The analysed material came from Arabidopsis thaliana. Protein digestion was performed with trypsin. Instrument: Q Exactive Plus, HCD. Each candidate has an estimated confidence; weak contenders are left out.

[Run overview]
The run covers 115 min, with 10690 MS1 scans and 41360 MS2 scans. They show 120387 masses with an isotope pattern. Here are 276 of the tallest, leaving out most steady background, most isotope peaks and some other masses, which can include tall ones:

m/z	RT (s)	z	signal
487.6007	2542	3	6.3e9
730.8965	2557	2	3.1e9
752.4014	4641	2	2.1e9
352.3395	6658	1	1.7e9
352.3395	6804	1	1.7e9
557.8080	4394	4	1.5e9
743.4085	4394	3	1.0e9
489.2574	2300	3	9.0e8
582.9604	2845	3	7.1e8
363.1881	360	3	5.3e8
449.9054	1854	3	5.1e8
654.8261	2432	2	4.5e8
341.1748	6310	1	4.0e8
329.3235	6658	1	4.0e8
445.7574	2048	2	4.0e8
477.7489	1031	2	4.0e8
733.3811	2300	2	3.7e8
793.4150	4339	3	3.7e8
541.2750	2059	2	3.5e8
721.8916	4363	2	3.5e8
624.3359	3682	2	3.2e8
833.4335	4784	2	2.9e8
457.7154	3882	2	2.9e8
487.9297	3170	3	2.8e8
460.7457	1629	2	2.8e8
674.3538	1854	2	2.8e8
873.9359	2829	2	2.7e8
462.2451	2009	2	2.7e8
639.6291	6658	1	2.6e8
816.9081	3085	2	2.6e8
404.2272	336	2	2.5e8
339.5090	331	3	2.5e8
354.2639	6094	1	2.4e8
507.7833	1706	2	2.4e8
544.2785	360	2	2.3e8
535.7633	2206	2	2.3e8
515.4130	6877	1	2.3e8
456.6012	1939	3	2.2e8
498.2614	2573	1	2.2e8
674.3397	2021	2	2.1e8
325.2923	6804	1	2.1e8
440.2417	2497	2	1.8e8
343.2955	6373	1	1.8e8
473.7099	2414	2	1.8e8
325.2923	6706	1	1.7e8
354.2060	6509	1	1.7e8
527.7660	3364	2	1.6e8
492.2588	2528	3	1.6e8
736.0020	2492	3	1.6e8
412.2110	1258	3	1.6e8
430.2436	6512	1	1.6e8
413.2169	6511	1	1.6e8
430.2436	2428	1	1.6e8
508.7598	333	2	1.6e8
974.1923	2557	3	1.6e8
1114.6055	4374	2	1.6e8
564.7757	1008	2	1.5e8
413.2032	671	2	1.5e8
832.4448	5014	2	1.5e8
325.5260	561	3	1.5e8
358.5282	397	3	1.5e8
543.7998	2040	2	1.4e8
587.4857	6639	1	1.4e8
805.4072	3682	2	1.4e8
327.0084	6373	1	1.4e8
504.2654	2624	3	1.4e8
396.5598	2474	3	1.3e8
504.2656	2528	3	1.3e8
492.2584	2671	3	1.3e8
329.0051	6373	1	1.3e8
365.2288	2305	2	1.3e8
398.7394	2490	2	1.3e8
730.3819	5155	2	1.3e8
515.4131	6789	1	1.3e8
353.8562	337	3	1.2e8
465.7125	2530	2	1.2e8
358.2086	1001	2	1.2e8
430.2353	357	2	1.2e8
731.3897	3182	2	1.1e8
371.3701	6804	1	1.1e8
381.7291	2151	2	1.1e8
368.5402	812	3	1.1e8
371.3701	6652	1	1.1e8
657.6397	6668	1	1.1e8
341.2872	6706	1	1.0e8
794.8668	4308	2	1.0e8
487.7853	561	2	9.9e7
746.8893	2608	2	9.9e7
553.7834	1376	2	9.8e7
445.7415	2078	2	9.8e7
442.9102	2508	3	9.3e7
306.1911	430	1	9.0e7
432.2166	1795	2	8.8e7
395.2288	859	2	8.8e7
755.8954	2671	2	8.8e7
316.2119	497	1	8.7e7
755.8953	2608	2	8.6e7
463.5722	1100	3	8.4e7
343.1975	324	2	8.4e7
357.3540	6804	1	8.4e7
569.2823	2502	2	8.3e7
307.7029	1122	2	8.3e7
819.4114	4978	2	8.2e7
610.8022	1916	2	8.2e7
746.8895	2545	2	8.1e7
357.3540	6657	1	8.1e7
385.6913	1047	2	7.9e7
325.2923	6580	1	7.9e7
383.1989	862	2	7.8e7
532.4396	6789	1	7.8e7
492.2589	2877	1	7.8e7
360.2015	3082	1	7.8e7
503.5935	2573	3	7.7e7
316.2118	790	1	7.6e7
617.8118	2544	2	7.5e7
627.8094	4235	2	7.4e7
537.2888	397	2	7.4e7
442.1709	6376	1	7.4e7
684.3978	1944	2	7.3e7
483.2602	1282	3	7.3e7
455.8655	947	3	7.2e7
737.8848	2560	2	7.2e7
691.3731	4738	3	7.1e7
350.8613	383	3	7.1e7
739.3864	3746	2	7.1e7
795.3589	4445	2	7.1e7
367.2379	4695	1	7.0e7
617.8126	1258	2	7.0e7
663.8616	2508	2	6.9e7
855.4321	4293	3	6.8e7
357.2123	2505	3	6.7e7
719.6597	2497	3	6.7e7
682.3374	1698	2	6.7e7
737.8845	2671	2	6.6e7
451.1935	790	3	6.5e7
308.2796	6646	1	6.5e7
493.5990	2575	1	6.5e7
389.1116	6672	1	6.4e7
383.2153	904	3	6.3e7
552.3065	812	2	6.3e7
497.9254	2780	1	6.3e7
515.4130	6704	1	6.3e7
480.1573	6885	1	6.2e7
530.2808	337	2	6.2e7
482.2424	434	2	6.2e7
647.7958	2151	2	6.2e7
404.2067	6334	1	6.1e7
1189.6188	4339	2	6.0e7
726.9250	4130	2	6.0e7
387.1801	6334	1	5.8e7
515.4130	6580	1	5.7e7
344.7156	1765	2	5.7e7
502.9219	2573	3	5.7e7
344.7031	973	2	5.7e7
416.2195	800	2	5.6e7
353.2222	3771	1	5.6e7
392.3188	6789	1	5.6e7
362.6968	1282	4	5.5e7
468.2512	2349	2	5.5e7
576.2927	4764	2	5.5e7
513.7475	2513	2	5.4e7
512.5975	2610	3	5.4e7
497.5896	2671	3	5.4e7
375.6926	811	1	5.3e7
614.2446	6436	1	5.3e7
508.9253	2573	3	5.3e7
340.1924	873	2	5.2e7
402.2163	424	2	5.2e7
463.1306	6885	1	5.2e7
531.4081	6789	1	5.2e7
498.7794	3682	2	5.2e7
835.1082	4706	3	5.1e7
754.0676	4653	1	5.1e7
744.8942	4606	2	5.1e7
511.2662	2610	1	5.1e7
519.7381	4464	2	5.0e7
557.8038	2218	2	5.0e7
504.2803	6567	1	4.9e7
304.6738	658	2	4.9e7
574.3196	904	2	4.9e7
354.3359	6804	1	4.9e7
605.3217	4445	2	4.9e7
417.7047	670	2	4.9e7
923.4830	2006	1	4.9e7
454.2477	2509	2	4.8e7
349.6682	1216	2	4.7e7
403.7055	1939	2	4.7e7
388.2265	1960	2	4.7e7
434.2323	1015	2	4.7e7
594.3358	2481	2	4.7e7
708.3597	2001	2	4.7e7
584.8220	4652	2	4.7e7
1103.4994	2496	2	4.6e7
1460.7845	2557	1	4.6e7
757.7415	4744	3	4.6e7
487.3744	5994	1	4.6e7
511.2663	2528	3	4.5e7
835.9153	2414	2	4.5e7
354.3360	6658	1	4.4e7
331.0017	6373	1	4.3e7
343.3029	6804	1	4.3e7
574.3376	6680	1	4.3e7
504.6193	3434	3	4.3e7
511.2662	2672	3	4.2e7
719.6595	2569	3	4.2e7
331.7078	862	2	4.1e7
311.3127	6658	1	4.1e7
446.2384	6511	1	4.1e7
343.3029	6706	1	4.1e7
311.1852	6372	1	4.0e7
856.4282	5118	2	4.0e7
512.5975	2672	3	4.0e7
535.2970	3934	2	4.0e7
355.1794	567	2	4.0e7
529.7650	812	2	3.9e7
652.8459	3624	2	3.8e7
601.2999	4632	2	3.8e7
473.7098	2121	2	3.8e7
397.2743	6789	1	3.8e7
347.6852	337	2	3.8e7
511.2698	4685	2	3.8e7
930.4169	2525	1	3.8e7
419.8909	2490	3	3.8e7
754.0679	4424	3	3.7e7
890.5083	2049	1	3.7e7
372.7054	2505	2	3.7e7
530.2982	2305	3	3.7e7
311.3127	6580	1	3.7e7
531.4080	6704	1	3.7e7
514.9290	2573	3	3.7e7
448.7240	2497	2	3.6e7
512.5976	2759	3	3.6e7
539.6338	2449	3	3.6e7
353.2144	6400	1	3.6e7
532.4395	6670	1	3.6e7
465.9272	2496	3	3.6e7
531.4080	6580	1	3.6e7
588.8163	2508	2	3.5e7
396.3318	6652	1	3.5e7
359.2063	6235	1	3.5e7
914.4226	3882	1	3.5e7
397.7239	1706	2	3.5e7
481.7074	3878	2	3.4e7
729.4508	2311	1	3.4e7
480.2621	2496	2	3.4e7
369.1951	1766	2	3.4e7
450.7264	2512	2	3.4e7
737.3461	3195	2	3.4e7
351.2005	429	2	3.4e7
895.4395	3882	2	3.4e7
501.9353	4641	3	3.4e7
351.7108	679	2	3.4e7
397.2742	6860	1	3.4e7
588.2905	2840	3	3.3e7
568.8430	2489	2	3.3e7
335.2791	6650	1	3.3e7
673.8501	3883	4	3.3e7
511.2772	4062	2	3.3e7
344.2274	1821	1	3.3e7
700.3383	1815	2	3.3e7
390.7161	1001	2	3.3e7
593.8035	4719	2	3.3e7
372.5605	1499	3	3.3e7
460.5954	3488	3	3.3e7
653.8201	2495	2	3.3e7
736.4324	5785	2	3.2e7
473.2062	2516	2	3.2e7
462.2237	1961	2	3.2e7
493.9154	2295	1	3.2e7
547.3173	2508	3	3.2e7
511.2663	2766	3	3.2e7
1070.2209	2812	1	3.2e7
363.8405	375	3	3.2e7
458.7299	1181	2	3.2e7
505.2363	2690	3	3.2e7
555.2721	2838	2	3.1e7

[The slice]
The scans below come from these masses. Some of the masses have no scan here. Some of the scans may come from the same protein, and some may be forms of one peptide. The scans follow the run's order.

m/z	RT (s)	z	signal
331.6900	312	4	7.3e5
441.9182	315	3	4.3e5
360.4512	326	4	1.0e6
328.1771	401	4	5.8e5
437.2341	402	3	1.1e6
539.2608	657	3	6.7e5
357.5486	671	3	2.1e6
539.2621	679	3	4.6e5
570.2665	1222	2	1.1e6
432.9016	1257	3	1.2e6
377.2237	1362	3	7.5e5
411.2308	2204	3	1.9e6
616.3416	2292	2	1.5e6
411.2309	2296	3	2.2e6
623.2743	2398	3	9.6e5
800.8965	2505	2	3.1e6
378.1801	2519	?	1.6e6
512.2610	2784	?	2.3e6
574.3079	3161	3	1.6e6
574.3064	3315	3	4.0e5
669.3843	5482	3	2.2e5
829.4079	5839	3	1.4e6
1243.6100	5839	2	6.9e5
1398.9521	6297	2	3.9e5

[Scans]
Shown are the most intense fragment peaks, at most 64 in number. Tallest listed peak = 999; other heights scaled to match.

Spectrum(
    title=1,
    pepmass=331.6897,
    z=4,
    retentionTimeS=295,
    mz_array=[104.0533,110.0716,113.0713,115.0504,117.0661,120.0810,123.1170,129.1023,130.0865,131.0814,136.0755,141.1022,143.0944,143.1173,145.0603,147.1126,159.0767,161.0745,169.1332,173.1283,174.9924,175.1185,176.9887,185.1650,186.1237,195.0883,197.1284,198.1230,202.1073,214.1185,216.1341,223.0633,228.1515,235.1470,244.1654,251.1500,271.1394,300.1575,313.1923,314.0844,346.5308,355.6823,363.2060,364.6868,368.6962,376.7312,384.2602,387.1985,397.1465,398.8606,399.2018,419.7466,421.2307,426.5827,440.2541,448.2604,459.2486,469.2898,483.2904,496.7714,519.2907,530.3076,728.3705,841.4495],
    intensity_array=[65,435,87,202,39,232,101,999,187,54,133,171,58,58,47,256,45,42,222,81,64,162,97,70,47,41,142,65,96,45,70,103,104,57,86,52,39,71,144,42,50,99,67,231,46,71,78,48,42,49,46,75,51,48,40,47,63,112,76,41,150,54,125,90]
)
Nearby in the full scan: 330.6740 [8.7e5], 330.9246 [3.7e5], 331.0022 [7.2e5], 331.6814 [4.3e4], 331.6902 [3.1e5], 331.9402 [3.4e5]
Interpretation: ASKPVLGSDHGKK
Probability: 0.99
Source protein: Jacalin-related lectin 35 (JAL35, O04309)
Peak identities:
110.07 immonium H
129.10 y(1)-H2O
130.09 y(1)-NH3
131.08 a(2)
147.11 y(1)
159.08 b(2)
235.15 y(4)^2+
346.53 y(10)^3+
355.68 y(7)-H2O^2+
364.69 y(7)^2+
397.15 int. GSDH
421.23 y(8)^2+
469.29 y(4)
483.29 b(5)
496.77 b(10)^2+
519.29 y(10)^2+
728.37 y(7)
841.45 y(8)

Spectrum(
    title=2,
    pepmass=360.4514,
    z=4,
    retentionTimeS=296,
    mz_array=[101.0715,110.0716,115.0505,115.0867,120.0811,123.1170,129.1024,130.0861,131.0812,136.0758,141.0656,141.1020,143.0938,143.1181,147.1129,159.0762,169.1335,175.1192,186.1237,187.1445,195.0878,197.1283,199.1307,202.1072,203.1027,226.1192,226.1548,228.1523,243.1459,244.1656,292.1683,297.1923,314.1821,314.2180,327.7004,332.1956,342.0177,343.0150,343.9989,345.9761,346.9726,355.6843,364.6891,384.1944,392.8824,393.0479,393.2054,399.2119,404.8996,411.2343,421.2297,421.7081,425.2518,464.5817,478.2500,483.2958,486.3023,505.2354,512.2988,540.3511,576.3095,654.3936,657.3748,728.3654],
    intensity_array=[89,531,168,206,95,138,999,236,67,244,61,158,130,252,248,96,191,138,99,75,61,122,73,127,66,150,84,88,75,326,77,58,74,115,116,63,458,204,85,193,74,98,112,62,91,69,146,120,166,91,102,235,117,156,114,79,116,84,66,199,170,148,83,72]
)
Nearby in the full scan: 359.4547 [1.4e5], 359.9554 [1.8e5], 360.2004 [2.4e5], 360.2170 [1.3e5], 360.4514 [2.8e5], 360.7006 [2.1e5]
Interpretation: ASKPVLGSDHGK[GG]K with an M+1 precursor
Probability: 0.95
Source protein: Jacalin-related lectin 35 (JAL35, O04309)
Peak identities:
110.07 immonium H
129.10 y(1)-H2O
130.09 y(1)-NH3
131.08 a(2)
141.07 b(2)-H2O
147.11 y(1)
159.08 b(2)
292.17 y(4)^2+
384.19 y(6)-H2O^2+
421.71 y(7)^2+
478.25 y(8)^2+
483.30 b(5)
576.31 y(10)^2+

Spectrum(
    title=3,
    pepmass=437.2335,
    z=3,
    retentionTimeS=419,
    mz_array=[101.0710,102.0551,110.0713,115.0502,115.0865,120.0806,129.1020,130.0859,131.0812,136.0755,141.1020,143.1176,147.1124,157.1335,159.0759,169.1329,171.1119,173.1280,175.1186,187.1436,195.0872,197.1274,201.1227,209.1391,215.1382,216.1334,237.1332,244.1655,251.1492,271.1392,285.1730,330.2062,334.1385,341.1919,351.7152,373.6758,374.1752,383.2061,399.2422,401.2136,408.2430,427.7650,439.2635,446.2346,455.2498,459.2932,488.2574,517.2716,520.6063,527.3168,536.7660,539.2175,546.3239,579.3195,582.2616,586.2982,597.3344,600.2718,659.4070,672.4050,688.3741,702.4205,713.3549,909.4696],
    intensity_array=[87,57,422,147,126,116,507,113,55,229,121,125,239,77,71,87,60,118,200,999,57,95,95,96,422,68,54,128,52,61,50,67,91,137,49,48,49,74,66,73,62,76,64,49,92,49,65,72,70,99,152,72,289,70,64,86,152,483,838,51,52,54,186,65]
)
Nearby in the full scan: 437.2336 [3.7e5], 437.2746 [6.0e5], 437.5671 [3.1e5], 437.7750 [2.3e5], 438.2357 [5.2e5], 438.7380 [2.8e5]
Interpretation: ASK[GG]PVLGSDHGK
Probability: 0.99
Source protein: Jacalin-related lectin 35 (JAL35, O04309)
Peak identities:
110.07 immonium H
129.10 y(1)-H2O
130.09 y(1)-NH3
131.08 a(2)
147.11 y(1)
159.08 b(2)
341.19 y(3)
383.21 b(3)-H2O
401.21 b(3)
439.26 int. K[GG]PV
446.23 y(9)-H2O^2+
579.32 b(5)-H2O
582.26 y(6)-H2O
597.33 b(5)
600.27 y(6)
713.35 y(7)
909.47 y(9)

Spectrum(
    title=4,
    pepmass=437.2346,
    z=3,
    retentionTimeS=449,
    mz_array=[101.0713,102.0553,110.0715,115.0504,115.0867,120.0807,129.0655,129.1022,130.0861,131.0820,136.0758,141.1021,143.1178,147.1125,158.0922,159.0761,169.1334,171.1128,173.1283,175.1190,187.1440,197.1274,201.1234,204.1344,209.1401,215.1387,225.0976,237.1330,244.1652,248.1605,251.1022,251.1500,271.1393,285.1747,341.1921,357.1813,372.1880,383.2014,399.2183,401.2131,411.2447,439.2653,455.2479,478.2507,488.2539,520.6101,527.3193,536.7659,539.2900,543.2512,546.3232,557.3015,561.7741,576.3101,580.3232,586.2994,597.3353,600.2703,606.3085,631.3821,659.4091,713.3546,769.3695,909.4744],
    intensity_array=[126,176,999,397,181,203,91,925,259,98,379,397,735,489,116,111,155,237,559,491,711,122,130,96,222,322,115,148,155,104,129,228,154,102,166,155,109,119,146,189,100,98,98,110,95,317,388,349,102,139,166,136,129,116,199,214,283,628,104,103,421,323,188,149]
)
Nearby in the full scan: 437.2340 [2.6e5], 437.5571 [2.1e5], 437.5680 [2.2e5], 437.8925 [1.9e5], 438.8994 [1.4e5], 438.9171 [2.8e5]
Same precursor as scan 3. Recurring here: that scan's b(2), b(3), b(5), y(1), y(3), y(6), y(7) and y(9).
Interpretation: ASK[GG]PVLGSDHGK
Probability: 0.99
Source protein: Jacalin-related lectin 35 (JAL35, O04309)
Peak identities:
110.07 immonium H
129.10 y(1)-H2O
130.09 y(1)-NH3
131.08 a(2)
147.11 y(1)
159.08 b(2)
204.13 y(2)
341.19 y(3)
357.18 y(7)^2+
383.20 b(3)-H2O
401.21 b(3)
439.27 int. K[GG]PV
543.25 y(5)
576.31 y(10)^2+
597.34 b(5)
600.27 y(6)
713.35 y(7)
909.47 y(9)

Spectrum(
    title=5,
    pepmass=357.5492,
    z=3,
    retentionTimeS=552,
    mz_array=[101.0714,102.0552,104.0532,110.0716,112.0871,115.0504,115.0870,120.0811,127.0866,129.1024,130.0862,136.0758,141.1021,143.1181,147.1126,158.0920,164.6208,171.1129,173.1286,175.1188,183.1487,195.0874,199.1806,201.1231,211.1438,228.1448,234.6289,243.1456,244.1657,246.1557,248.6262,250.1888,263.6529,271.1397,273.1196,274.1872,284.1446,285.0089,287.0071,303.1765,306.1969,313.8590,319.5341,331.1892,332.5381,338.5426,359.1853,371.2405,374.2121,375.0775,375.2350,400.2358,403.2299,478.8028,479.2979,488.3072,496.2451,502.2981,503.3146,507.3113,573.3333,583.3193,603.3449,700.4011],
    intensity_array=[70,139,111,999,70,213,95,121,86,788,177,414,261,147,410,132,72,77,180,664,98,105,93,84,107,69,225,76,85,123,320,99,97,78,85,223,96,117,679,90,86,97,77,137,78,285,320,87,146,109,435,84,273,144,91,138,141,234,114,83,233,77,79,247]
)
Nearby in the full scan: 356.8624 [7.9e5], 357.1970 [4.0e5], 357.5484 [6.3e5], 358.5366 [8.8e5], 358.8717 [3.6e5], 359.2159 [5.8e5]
Interpretation: KK[GG]PDLTVR
Probability: 0.85
Other possibilities: K[GG]KPDLTVR 0.15
Source protein: TOM1-like protein 3 (TOL3, Q9LPL6)
Peak identities, taking the likeliest candidate:
112.09 immonium R-NH3
158.09 y(1)-NH3
175.12 y(1)
274.19 y(2)
371.24 b(2)
375.24 y(3)
583.32 b(4)
603.34 y(5)
700.40 y(6)

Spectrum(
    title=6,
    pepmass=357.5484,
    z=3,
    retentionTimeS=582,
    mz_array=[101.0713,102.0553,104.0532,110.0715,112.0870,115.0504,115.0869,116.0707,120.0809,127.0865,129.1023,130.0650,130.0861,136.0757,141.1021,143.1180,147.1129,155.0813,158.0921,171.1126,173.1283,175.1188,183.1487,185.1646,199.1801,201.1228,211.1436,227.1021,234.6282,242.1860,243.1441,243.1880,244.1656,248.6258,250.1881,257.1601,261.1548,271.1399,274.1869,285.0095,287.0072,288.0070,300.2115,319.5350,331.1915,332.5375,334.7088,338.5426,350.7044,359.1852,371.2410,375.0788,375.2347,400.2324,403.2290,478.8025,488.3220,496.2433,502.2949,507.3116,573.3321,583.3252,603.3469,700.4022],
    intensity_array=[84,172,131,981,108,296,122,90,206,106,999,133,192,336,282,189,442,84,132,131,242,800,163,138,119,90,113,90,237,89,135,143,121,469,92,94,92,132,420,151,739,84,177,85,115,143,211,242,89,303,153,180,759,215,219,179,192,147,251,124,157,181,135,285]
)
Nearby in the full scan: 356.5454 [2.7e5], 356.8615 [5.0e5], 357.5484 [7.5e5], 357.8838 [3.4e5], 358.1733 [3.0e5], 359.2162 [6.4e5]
Same precursor as scan 5. The peaks in common include scan 5's b(2), b(4), y(1), y(2), y(3), y(5) and y(6).
Interpretation: KK[GG]PDLTVR
Probability: 0.90
Other possibilities: K[GG]KPDLTVR 0.05
Source protein: TOM1-like protein 3 (TOL3, Q9LPL6)
Peak identities, taking the likeliest candidate:
112.09 immonium R-NH3
158.09 y(1)-NH3
175.12 y(1)
257.16 y(2)-NH3
274.19 y(2)
350.70 y(6)^2+
371.24 b(2)
375.23 y(3)
488.32 y(4)
583.33 b(4)
603.35 y(5)
700.40 y(6)

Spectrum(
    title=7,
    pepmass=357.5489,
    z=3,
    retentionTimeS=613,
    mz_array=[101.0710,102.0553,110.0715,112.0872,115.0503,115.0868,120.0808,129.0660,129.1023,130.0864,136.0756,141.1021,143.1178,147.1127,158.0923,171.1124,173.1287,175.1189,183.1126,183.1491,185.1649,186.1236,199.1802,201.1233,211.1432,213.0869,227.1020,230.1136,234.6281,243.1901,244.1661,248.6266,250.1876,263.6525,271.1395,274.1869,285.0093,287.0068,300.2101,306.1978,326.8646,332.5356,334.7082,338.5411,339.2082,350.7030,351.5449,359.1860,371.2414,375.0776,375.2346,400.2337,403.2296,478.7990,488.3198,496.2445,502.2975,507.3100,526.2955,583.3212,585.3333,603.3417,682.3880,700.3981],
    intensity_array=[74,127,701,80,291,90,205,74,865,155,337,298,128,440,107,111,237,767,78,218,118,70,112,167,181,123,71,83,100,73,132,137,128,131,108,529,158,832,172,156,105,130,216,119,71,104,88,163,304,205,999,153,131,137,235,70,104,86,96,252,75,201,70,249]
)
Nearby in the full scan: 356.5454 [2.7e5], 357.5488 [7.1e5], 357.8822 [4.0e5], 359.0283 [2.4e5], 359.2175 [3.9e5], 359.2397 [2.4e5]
Same precursor as scan 5. The peaks in common include scan 5's b(2), b(4), y(1), y(2), y(3), y(5) and y(6).
Interpretation: KK[GG]PDLTVR
Probability: 0.85
Other possibilities: K[GG]KPDLTVR 0.10
Source protein: TOM1-like protein 3 (TOL3, Q9LPL6)
Peak identities, taking the likeliest candidate:
112.09 immonium R-NH3
158.09 y(1)-NH3
175.12 y(1)
186.12 b(2)^2+
274.19 y(2)
350.70 y(6)^2+
351.54 prec-H2O^3+
371.24 b(2)
375.23 y(3)
488.32 y(4)
583.32 b(4)
585.33 y(5)-H2O
603.34 y(5)
682.39 y(6)-H2O
700.40 y(6)

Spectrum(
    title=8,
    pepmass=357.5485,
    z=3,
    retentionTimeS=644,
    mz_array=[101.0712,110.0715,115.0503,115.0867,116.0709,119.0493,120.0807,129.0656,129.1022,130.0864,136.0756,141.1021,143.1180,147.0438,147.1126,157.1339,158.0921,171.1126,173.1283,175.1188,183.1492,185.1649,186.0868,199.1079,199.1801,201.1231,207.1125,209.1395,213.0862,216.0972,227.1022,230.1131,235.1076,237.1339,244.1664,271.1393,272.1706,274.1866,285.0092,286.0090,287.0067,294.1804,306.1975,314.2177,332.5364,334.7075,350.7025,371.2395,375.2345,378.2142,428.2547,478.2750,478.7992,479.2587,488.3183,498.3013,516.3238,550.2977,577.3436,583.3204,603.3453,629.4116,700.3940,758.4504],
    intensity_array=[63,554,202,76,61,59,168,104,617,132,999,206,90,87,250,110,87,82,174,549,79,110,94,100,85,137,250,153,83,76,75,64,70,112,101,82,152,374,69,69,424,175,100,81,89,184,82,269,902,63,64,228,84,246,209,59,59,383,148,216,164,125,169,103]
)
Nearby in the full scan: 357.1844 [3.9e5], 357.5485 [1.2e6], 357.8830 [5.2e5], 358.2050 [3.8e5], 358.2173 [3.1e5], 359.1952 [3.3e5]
The same precursor as scan 6. Recurring here: that scan's b(4), y(1), y(2), y(3), y(4), y(5), y(6) and y(6)^2+.
Interpretation: KK[GG]PDLTVR
Probability: 0.90
Other possibilities: K[GG]KPDLTVR 0.05
Source protein: TOM1-like protein 3 (TOL3, Q9LPL6)
Peak identities, taking the likeliest candidate:
158.09 y(1)-NH3
175.12 y(1)
274.19 y(2)
350.70 y(6)^2+
371.24 b(2)
375.23 y(3)
488.32 y(4)
583.32 b(4)
603.35 y(5)
700.39 y(6)

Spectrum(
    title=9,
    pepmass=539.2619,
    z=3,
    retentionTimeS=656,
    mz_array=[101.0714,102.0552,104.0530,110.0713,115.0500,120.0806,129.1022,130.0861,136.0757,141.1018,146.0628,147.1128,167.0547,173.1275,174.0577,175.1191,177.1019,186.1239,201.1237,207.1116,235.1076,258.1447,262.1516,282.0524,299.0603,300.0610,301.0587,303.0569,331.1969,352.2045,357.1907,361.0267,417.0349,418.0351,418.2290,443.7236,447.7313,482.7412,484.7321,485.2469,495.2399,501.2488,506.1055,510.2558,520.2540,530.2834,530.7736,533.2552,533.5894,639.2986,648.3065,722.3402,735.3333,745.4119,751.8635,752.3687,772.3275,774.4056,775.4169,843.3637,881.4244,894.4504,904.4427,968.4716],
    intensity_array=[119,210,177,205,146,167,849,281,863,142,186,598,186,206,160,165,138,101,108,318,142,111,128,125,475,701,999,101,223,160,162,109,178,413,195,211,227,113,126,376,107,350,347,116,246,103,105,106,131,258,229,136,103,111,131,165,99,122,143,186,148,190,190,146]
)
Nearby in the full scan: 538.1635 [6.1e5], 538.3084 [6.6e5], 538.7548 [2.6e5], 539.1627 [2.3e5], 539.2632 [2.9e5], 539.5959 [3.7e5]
Interpretation: RAEQYSK[GG]EYAEK
Probability: 0.99
Source protein: Large ribosomal subunit protein uL30y (RPL7B, P60040)
Peak identities:
101.07 immonium Q
102.06 immonium E
129.10 y(1)-H2O
130.09 y(1)-NH3
136.08 immonium Y
147.11 y(1)
258.14 y(2)-H2O
357.19 b(3)
484.73 y(7)^2+
485.25 b(4)
510.26 y(4)
533.26 prec-H2O^3+
533.59 prec-NH3^3+
639.30 y(5)
648.31 b(5)
735.33 b(6)
881.42 y(6)
968.47 y(7)

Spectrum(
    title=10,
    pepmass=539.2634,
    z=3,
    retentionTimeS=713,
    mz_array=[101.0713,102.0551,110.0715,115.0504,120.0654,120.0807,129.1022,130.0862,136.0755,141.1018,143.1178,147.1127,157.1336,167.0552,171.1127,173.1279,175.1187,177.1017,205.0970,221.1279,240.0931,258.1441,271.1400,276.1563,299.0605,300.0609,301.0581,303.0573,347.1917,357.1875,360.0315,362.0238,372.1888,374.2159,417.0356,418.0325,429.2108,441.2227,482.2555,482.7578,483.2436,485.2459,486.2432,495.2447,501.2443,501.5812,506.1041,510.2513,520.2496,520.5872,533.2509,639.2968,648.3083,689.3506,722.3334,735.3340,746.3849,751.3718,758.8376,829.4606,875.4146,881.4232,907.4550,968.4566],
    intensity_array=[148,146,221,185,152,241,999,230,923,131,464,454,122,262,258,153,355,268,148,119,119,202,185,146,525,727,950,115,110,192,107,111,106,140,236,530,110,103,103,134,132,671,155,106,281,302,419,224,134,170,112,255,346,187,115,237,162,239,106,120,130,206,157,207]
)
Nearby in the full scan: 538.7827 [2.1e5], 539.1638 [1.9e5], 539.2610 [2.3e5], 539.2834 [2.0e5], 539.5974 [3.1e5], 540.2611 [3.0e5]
The same precursor as scan 9. Shared peaks include that scan's b(4), b(5), b(6), y(1), y(4), y(5), y(6) and y(7).
Interpretation: RAEQYSK[GG]EYAEK
Probability: 0.99
Source protein: Large ribosomal subunit protein uL30y (RPL7B, P60040)
Peak identities:
101.07 immonium Q
102.06 immonium E
129.10 y(1)-H2O
130.09 y(1)-NH3
136.08 immonium Y
147.11 y(1)
258.14 y(2)-H2O
276.16 y(2)
347.19 y(3)
357.19 b(3)
441.22 y(6)^2+
485.25 b(4)
510.25 y(4)
533.25 prec-H2O^3+
639.30 y(5)
648.31 b(5)
735.33 b(6)
881.42 y(6)
968.46 y(7)

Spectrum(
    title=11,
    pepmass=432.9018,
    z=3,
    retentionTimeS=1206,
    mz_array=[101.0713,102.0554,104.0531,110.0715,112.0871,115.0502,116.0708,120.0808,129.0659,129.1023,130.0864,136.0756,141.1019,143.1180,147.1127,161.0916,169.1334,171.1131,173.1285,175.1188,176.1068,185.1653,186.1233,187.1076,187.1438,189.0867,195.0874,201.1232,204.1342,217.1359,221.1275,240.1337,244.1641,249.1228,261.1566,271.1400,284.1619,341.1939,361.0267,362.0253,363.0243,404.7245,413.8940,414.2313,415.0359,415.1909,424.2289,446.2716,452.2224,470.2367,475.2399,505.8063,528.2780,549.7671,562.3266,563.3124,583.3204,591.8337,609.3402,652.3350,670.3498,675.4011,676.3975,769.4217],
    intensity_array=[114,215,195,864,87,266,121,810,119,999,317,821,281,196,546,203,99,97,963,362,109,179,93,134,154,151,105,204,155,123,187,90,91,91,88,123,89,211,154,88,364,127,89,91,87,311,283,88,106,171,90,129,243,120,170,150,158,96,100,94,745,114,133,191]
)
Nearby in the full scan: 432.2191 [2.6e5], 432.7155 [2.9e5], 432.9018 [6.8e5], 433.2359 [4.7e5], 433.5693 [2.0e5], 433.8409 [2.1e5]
Interpretation: DGK[GG]IVSLEHGK
Probability: 0.99
Source protein: Jacalin-related lectin 35 (JAL35, O04309)
Peak identities:
102.06 immonium E
110.07 immonium H
129.10 y(1)-H2O
130.09 y(1)-NH3
147.11 y(1)
186.12 y(2)-H2O
187.11 y(2)-NH3
204.13 y(2)
341.19 y(3)
414.23 b(7)^2+
415.19 b(3)
452.22 y(4)-H2O
470.24 y(4)
528.28 b(4)
583.32 y(5)
609.34 b(5)-H2O
652.34 y(6)-H2O
670.35 y(6)
769.42 y(7)

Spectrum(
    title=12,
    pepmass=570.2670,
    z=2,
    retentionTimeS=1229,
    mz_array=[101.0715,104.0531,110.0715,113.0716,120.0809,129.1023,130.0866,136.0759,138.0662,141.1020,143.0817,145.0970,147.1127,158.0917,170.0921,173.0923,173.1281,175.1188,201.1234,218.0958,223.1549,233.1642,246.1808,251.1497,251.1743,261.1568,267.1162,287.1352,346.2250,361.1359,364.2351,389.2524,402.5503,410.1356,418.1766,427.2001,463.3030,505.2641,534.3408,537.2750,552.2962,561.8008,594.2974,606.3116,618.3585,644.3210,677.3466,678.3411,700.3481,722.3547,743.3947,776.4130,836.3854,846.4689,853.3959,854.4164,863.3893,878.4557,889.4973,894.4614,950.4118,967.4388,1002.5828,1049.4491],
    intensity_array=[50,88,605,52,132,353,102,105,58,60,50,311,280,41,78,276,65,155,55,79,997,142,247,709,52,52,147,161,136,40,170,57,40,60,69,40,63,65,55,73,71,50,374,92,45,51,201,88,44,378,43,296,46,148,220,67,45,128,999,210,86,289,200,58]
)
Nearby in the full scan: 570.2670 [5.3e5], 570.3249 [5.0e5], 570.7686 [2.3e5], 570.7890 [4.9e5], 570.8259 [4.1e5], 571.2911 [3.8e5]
Interpretation: TANMQGNTFR
Probability: 0.99
Source protein: Vesicle-associated membrane protein 711 (VAMP711, O49377) (or a close relative)
Peak identities:
101.07 immonium Q
104.05 immonium M
120.08 immonium F
145.10 a(2)
158.09 y(1)-NH3
173.09 b(2)
175.12 y(1)
287.14 b(3)
418.18 b(4)
427.20 y(7)^2+
537.28 y(4)
594.30 y(5)
722.35 y(6)
853.40 y(7)
950.41 y(8)-NH3
967.44 y(8)
Likely co-fragmented peptide: HIIVATGSDVK (2+, m/z 570.32): y(1) 147.11, y(2) 246.18, b(2) 251.15, b(3) 364.24, b(4) 463.30, y(5) 505.26, b(5) 534.34, y(6) 606.31, y(7) 677.35, y(8) 776.41, y(9) 889.50, b(9) 894.46, y(10) 1002.58

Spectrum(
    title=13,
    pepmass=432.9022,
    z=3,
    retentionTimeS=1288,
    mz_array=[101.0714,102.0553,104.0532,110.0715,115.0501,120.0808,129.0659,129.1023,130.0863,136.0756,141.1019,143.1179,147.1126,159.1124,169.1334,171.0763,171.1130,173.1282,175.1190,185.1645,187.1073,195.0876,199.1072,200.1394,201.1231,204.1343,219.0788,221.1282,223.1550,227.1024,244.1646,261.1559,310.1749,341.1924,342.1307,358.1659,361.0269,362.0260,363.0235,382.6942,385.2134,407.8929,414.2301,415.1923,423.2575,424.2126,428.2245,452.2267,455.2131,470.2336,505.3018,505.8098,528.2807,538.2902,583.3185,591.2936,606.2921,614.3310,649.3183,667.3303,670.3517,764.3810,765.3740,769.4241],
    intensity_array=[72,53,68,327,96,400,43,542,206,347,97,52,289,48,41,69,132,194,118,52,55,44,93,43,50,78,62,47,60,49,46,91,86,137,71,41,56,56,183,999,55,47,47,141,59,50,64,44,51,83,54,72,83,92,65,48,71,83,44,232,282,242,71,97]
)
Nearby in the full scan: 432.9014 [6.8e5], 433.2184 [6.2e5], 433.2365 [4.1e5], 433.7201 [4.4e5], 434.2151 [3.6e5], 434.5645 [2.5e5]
The same precursor as scan 11. The peaks in common include that scan's b(7)^2+, y(1), y(2), y(3), y(4), y(5), y(6) and y(7).
Interpretation: DGK[GG]IVSLEHGK
Probability: 0.99
Source protein: Jacalin-related lectin 35 (JAL35, O04309)
Peak identities:
102.06 immonium E
110.07 immonium H
129.10 y(1)-H2O
130.09 y(1)-NH3
147.11 y(1)
187.11 y(2)-NH3
204.13 y(2)
341.19 y(3)
385.21 y(7)^2+
414.23 b(7)^2+
415.19 b(3)
452.23 y(4)-H2O
470.23 y(4)
528.28 b(4)
583.32 y(5)
670.35 y(6)
769.42 y(7)

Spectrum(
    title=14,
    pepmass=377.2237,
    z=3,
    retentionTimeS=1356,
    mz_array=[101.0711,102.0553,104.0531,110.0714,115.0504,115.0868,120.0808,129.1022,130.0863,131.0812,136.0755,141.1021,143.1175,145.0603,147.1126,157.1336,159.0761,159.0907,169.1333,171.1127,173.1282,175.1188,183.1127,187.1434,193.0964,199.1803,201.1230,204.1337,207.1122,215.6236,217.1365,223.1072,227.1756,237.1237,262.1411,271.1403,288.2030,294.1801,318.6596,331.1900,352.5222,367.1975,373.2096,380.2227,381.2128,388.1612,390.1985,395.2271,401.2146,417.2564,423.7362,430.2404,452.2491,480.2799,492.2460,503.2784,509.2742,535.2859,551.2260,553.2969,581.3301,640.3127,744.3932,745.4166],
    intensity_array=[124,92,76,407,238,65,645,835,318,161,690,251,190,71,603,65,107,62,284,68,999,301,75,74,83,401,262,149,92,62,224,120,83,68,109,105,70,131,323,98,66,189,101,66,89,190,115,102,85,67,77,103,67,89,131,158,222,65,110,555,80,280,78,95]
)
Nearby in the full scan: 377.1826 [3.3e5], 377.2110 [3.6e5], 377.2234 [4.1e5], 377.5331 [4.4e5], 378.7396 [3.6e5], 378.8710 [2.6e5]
Interpretation: LLSSSTVAVPR
Probability: 0.40
Other possibilities: LGVVSKDLNGK 0.15
Source protein: 23.5 kDa heat shock protein, mitochondrial (HSP23.5, Q9FGM9), if the peptide is right
Peak identities, taking the likeliest candidate:
175.12 y(1)
199.18 a(2)
227.18 b(2)
452.25 y(9)^2+

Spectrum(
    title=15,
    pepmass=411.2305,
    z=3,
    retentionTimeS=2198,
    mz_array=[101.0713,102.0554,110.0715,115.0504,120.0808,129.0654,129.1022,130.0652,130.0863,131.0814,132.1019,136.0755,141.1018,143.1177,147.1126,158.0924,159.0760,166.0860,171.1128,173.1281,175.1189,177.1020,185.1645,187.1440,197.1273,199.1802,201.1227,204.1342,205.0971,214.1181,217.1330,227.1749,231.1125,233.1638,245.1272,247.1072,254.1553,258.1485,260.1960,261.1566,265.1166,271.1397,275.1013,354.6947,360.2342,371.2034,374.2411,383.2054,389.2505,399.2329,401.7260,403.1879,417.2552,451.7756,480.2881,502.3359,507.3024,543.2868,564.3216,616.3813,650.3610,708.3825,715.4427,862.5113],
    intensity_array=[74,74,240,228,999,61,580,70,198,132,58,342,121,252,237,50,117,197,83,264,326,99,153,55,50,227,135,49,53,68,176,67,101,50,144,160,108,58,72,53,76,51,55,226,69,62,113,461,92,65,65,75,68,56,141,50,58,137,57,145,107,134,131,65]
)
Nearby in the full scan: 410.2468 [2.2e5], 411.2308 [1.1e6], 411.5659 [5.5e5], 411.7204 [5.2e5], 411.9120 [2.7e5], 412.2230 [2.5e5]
Interpretation: ASNPFVNLK[GG]K
Probability: 0.99
Source protein: UDP-arabinopyranose mutase 1 (RGP1, Q9SRT9) (or a close relative)
Peak identities:
120.08 immonium F
129.10 y(1)-H2O
130.09 y(1)-NH3
131.08 a(2)
147.11 y(1)
159.08 b(2)
245.13 a(3)
389.25 y(2)
480.29 y(7)^2+
502.34 y(3)
543.29 b(9)^2+
616.38 y(4)
715.44 y(5)
862.51 y(6)

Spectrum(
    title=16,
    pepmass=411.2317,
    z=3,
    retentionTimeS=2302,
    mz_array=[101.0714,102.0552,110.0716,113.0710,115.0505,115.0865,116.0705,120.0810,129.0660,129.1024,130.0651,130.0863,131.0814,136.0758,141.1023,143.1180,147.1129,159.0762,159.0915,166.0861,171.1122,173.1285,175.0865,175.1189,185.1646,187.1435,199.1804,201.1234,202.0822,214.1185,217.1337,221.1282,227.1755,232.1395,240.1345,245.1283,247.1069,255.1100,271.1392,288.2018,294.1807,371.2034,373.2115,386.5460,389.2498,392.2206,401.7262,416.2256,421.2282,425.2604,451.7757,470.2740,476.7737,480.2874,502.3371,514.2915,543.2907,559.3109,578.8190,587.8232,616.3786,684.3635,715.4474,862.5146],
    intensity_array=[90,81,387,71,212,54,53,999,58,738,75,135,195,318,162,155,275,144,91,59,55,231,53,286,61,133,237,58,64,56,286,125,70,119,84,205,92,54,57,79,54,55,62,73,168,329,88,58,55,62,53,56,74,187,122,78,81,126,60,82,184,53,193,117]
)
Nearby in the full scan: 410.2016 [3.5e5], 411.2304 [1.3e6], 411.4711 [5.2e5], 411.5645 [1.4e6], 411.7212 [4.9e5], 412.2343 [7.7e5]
Same precursor as scan 15, but 2 min later. The peaks in common include scan 15's b(9)^2+, y(1), y(2), y(3), y(4), y(5), y(6) and y(7)^2+.
Interpretation: ASNPFVNLK[GG]K
Probability: 0.99
Source protein: UDP-arabinopyranose mutase 1 (RGP1, Q9SRT9) (or a close relative)
Peak identities:
120.08 immonium F
129.10 y(1)-H2O
130.09 y(1)-NH3
131.08 a(2)
147.11 y(1)
159.08 b(2)
255.11 b(3)-H2O
389.25 y(2)
470.27 int. NLK[GG]
480.29 y(7)^2+
502.34 y(3)
543.29 b(9)^2+
616.38 y(4)
715.45 y(5)
862.51 y(6)

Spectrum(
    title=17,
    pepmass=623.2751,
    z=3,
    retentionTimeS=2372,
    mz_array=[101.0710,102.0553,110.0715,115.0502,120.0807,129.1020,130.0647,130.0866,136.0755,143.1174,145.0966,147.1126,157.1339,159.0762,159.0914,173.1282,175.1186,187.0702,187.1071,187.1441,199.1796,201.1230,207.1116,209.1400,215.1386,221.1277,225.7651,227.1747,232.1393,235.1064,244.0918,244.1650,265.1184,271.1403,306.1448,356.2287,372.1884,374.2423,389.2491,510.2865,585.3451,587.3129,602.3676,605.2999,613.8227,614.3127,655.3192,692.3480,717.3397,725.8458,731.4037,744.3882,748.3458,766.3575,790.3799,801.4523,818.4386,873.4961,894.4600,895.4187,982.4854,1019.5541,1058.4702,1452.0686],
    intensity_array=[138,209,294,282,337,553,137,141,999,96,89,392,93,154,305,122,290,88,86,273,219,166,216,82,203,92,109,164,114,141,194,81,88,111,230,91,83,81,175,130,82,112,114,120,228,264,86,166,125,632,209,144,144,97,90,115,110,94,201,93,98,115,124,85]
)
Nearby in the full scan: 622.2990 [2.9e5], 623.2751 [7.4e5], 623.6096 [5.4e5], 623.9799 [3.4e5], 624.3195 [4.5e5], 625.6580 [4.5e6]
Interpretation: GGEEWDDGGAYENVK[GG]K
Probability: 0.99
Source protein: Jacalin-related lectin 35 (JAL35, O04309)
Peak identities:
102.06 immonium E
115.05 b(2)
129.10 y(1)-H2O
130.09 y(1)-NH3
136.08 immonium Y
147.11 y(1)
159.09 immonium W
244.09 b(3)
389.25 y(2)
585.35 y(4)-NH3
602.37 y(4)
731.40 y(5)
748.35 y(12)^2+
894.46 y(6)

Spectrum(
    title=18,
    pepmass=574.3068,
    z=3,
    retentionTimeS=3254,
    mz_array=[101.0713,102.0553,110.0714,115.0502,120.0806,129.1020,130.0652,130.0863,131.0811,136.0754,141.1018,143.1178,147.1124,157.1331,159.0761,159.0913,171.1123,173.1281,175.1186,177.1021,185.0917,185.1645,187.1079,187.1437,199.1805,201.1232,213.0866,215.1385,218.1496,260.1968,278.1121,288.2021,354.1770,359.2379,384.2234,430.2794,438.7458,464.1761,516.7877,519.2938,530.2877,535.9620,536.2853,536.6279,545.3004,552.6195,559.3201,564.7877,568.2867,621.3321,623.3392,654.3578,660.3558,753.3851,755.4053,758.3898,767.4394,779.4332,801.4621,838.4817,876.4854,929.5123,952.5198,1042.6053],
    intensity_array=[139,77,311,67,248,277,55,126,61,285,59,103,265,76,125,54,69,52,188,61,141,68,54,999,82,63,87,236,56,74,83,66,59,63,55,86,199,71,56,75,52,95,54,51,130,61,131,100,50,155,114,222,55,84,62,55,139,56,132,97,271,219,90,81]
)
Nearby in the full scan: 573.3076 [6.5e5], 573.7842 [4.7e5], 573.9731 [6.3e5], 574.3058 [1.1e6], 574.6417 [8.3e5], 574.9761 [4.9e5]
Interpretation: DPSGK[GG]AVNALEQHIK
Probability: 0.99
Source protein: UDP-arabinopyranose mutase 1 (RGP1, Q9SRT9) (or a close relative)
Peak identities:
101.07 immonium Q
102.06 immonium E
110.07 immonium H
129.10 y(1)-H2O
130.09 y(1)-NH3
147.11 y(1)
185.09 a(2)
213.09 b(2)
260.20 y(2)
384.22 y(6)^2+
535.96 y(14)^3+
654.36 y(5)
767.44 y(6)
838.48 y(7)
952.52 y(8)

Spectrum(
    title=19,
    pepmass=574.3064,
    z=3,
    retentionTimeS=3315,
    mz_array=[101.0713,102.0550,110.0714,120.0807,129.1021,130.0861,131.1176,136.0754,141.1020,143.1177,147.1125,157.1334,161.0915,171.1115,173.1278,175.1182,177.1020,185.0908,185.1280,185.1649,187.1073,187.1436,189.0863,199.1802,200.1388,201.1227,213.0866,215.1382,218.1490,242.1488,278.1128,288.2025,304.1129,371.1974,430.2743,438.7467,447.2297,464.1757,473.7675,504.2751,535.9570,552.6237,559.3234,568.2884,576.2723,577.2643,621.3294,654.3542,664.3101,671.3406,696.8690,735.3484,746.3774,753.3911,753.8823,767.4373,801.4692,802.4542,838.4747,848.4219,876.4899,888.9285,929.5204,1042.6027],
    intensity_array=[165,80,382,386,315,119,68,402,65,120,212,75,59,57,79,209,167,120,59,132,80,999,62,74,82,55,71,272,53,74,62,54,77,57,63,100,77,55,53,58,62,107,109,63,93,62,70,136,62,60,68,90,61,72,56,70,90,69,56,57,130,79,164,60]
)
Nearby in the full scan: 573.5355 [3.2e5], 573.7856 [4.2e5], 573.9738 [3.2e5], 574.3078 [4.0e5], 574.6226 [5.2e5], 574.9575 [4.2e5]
The same precursor as scan 18. The peaks in common include scan 18's b(2), y(1), y(5), y(6), y(7) and y(14)^3+.
Interpretation: DPSGK[GG]AVNALEQHIK
Probability: 0.90
Source protein: UDP-arabinopyranose mutase 1 (RGP1, Q9SRT9) (or a close relative)
Peak identities:
101.07 immonium Q
102.06 immonium E
110.07 immonium H
129.10 y(1)-H2O
130.09 y(1)-NH3
147.11 y(1)
185.09 a(2)
213.09 b(2)
535.96 y(14)^3+
654.35 y(5)
767.44 y(6)
838.47 y(7)

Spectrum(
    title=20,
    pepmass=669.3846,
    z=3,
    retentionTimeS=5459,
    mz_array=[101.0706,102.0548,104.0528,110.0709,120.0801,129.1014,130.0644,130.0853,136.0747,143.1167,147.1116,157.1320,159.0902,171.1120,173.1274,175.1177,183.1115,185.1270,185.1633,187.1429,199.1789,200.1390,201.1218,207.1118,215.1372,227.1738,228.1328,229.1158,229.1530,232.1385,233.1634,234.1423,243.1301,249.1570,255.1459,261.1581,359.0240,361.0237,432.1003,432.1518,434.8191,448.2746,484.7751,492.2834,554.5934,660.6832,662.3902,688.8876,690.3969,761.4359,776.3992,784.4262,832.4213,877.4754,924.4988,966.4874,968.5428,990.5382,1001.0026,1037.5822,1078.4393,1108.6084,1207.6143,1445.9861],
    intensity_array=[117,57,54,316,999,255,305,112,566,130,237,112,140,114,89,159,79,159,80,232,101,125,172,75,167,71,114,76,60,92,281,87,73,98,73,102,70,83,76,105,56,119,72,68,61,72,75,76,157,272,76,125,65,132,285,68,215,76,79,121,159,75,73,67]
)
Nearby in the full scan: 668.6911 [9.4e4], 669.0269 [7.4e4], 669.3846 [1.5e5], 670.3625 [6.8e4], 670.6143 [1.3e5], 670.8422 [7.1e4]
Interpretation: NSK[GG]VQILALYALETLSK with an M+1 precursor
Probability: 0.99
Source protein: TOM1-like protein 3 (TOL3, Q9LPL6) (or a close relative)
Peak identities:
101.07 immonium Q
102.05 immonium E
129.10 y(1)-H2O
130.09 y(1)-NH3
136.07 immonium Y
147.11 y(1)
234.14 y(2)
448.27 y(4)
484.78 b(8)^2+
690.40 y(6)
761.44 y(7)
784.43 b(6)
924.50 y(8)
968.54 b(8)
1037.58 y(9)
1108.61 y(10)

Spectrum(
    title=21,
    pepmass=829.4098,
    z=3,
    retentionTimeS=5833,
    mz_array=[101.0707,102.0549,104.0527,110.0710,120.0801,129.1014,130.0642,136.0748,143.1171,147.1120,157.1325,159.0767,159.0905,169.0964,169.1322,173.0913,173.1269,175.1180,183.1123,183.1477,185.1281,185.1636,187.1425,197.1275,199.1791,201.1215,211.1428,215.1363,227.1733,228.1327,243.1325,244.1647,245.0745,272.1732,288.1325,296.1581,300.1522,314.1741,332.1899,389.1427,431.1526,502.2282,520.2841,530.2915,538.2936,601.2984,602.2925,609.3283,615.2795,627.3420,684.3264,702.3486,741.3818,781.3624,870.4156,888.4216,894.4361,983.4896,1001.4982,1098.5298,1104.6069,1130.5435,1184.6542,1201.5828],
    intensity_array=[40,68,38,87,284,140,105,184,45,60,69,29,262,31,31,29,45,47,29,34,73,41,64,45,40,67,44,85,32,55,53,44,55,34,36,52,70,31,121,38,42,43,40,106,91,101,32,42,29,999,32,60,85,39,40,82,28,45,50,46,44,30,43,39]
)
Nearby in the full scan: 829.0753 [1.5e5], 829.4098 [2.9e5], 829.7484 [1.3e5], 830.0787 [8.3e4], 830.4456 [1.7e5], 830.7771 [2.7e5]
Interpretation: LADAMVTWIEAWDELNPPTK[GG]A with an M+1 precursor
Probability: 0.95
Source protein: UDP-arabinopyranose mutase 1 (RGP1, Q9SRT9)
Peak identities:
102.05 immonium E
104.05 immonium M
157.13 a(2)
159.09 immonium W
173.13 int. VT-CO
183.11 int. VT-H2O
185.13 b(2)
201.12 int. VT
215.14 int. IE-CO
228.13 int. LN
243.13 int. IE
245.07 int. DE
288.13 int. TW
296.16 int. PPT
300.15 b(3)
314.17 y(5)^2+
332.19 y(2)
389.14 int. ADAM
431.15 int. WDE
502.23 b(5)
530.29 y(4)
538.29 int. PPTK[GG]
601.30 b(6)
609.33 y(5)-H2O
627.34 y(5)
684.33 b(7)-H2O
702.35 b(7)
741.38 y(6)
870.42 b(8)-H2O
888.42 b(8)
983.49 b(9)-H2O
1001.50 b(9)
1098.53 y(9)
1130.54 b(10)
1201.58 b(11)

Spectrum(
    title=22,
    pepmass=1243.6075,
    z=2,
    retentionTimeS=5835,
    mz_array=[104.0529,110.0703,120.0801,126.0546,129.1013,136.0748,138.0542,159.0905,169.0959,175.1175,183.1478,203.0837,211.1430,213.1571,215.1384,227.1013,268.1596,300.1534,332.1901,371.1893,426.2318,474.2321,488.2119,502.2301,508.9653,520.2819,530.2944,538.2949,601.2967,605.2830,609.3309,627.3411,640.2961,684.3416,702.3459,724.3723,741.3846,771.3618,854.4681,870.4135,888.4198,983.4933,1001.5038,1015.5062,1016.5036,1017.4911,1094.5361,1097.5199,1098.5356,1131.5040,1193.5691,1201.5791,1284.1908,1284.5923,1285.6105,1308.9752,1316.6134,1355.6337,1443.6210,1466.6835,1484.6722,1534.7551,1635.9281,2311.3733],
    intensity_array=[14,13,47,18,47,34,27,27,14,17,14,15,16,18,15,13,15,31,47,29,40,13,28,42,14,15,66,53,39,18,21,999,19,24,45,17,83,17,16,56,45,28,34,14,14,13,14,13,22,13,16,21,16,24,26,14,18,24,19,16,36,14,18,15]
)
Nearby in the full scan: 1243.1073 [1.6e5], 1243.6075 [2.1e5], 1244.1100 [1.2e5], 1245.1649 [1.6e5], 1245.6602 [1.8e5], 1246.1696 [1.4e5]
Interpretation: LADAMVTWIEAWDELNPPTK[GG]A with an M+1 precursor
Probability: 0.95
Other possibilities: LADAMVTWIEAWDELNPPAASGK with an M+1 precursor 0.05
Source protein: UDP-arabinopyranose mutase 1 (RGP1, Q9SRT9)
Peak identities, taking the likeliest candidate:
104.05 immonium M
159.09 immonium W
203.08 int. AM
300.15 b(3)
332.19 y(2)
371.19 b(4)
474.23 a(5)
502.23 b(5)
530.29 y(4)
538.29 int. PPTK[GG]
601.30 b(6)
609.33 y(5)-H2O
627.34 y(5)
684.34 b(7)-H2O
702.35 b(7)
741.38 y(6)
854.47 y(7)
870.41 b(8)-H2O
888.42 b(8)
983.49 b(9)-H2O
1001.50 b(9)
1098.54 y(9)
1201.58 b(11)
1355.63 y(11)
1466.68 y(12)-H2O
1484.67 y(12)

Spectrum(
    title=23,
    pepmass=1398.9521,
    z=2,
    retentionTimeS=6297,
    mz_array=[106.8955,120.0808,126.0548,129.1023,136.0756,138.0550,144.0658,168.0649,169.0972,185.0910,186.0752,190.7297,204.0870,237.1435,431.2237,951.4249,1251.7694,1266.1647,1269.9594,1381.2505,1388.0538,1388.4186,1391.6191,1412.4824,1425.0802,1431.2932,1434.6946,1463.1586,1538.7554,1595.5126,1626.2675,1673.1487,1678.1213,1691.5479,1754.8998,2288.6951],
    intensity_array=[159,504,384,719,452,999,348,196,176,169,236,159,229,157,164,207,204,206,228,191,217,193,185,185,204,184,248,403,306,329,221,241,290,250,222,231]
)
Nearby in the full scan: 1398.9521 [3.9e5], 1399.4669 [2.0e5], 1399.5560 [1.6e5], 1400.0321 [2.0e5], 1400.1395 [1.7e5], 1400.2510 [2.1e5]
Interpretation: unassigned

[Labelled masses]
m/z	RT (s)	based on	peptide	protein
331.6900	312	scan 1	ASKPVLGSDHGKK	JAL35
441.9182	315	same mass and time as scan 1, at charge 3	ASKPVLGSDHGKK	JAL35
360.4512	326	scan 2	ASKPVLGSDHGK[GG]K with an M+1 precursor	JAL35
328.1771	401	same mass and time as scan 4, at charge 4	ASK[GG]PVLGSDHGK	JAL35
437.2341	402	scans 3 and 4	ASK[GG]PVLGSDHGK	JAL35
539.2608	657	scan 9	RAEQYSK[GG]EYAEK	RPL7B
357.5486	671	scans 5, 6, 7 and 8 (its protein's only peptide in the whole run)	KK[GG]PDLTVR (site uncertain)	TOL3 (rests on one peptide)
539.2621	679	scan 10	RAEQYSK[GG]EYAEK	RPL7B
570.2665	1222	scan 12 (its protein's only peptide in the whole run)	TANMQGNTFR	VAMP711 (or a close relative) (rests on one peptide)
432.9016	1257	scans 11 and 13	DGK[GG]IVSLEHGK	JAL35
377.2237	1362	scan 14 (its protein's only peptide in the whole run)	LLSSSTVAVPR (only a guess)	HSP23.5, if the peptide is right (rests on one peptide)
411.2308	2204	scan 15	ASNPFVNLK[GG]K	RGP1 (or a close relative)
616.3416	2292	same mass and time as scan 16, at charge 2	ASNPFVNLK[GG]K	RGP1 (or a close relative)
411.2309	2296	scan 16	ASNPFVNLK[GG]K	RGP1 (or a close relative)
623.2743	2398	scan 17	GGEEWDDGGAYENVK[GG]K	JAL35
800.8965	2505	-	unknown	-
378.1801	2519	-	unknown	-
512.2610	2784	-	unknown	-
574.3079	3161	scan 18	DPSGK[GG]AVNALEQHIK	RGP1 (or a close relative)
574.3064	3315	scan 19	DPSGK[GG]AVNALEQHIK	RGP1 (or a close relative)
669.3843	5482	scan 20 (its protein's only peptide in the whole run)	NSK[GG]VQILALYALETLSK with an M+1 precursor	TOL3 (or a close relative) (rests on one peptide)
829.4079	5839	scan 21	LADAMVTWIEAWDELNPPTK[GG]A with an M+1 precursor	RGP1
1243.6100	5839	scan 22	LADAMVTWIEAWDELNPPTK[GG]A with an M+1 precursor	RGP1
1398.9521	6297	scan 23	unknown	-

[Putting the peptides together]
- Scans 1, 2, 3, 4, 11, 13 and 17: 4 peptides of Jacalin-related lectin 35 (JAL35, O04309). These scans cover residues 12-27, 201-211 and 350-362 of its 451 residues.
- Scans 5, 6, 7, 8 and 20: 2 peptides of TOM1-like protein 3 (TOL3, Q9LPL6). These scans cover residues 54-70 and 95-102 of its 506 residues. 1 of the peptides could also come from a close relative.
- Scans 15, 16, 18, 19, 21 and 22: 3 peptides of UDP-arabinopyranose mutase 1 (RGP1, Q9SRT9). These scans cover residues 118-132, 276-285 and 337-357 of its 357 residues. 2 of the peptides could also come from a close relative.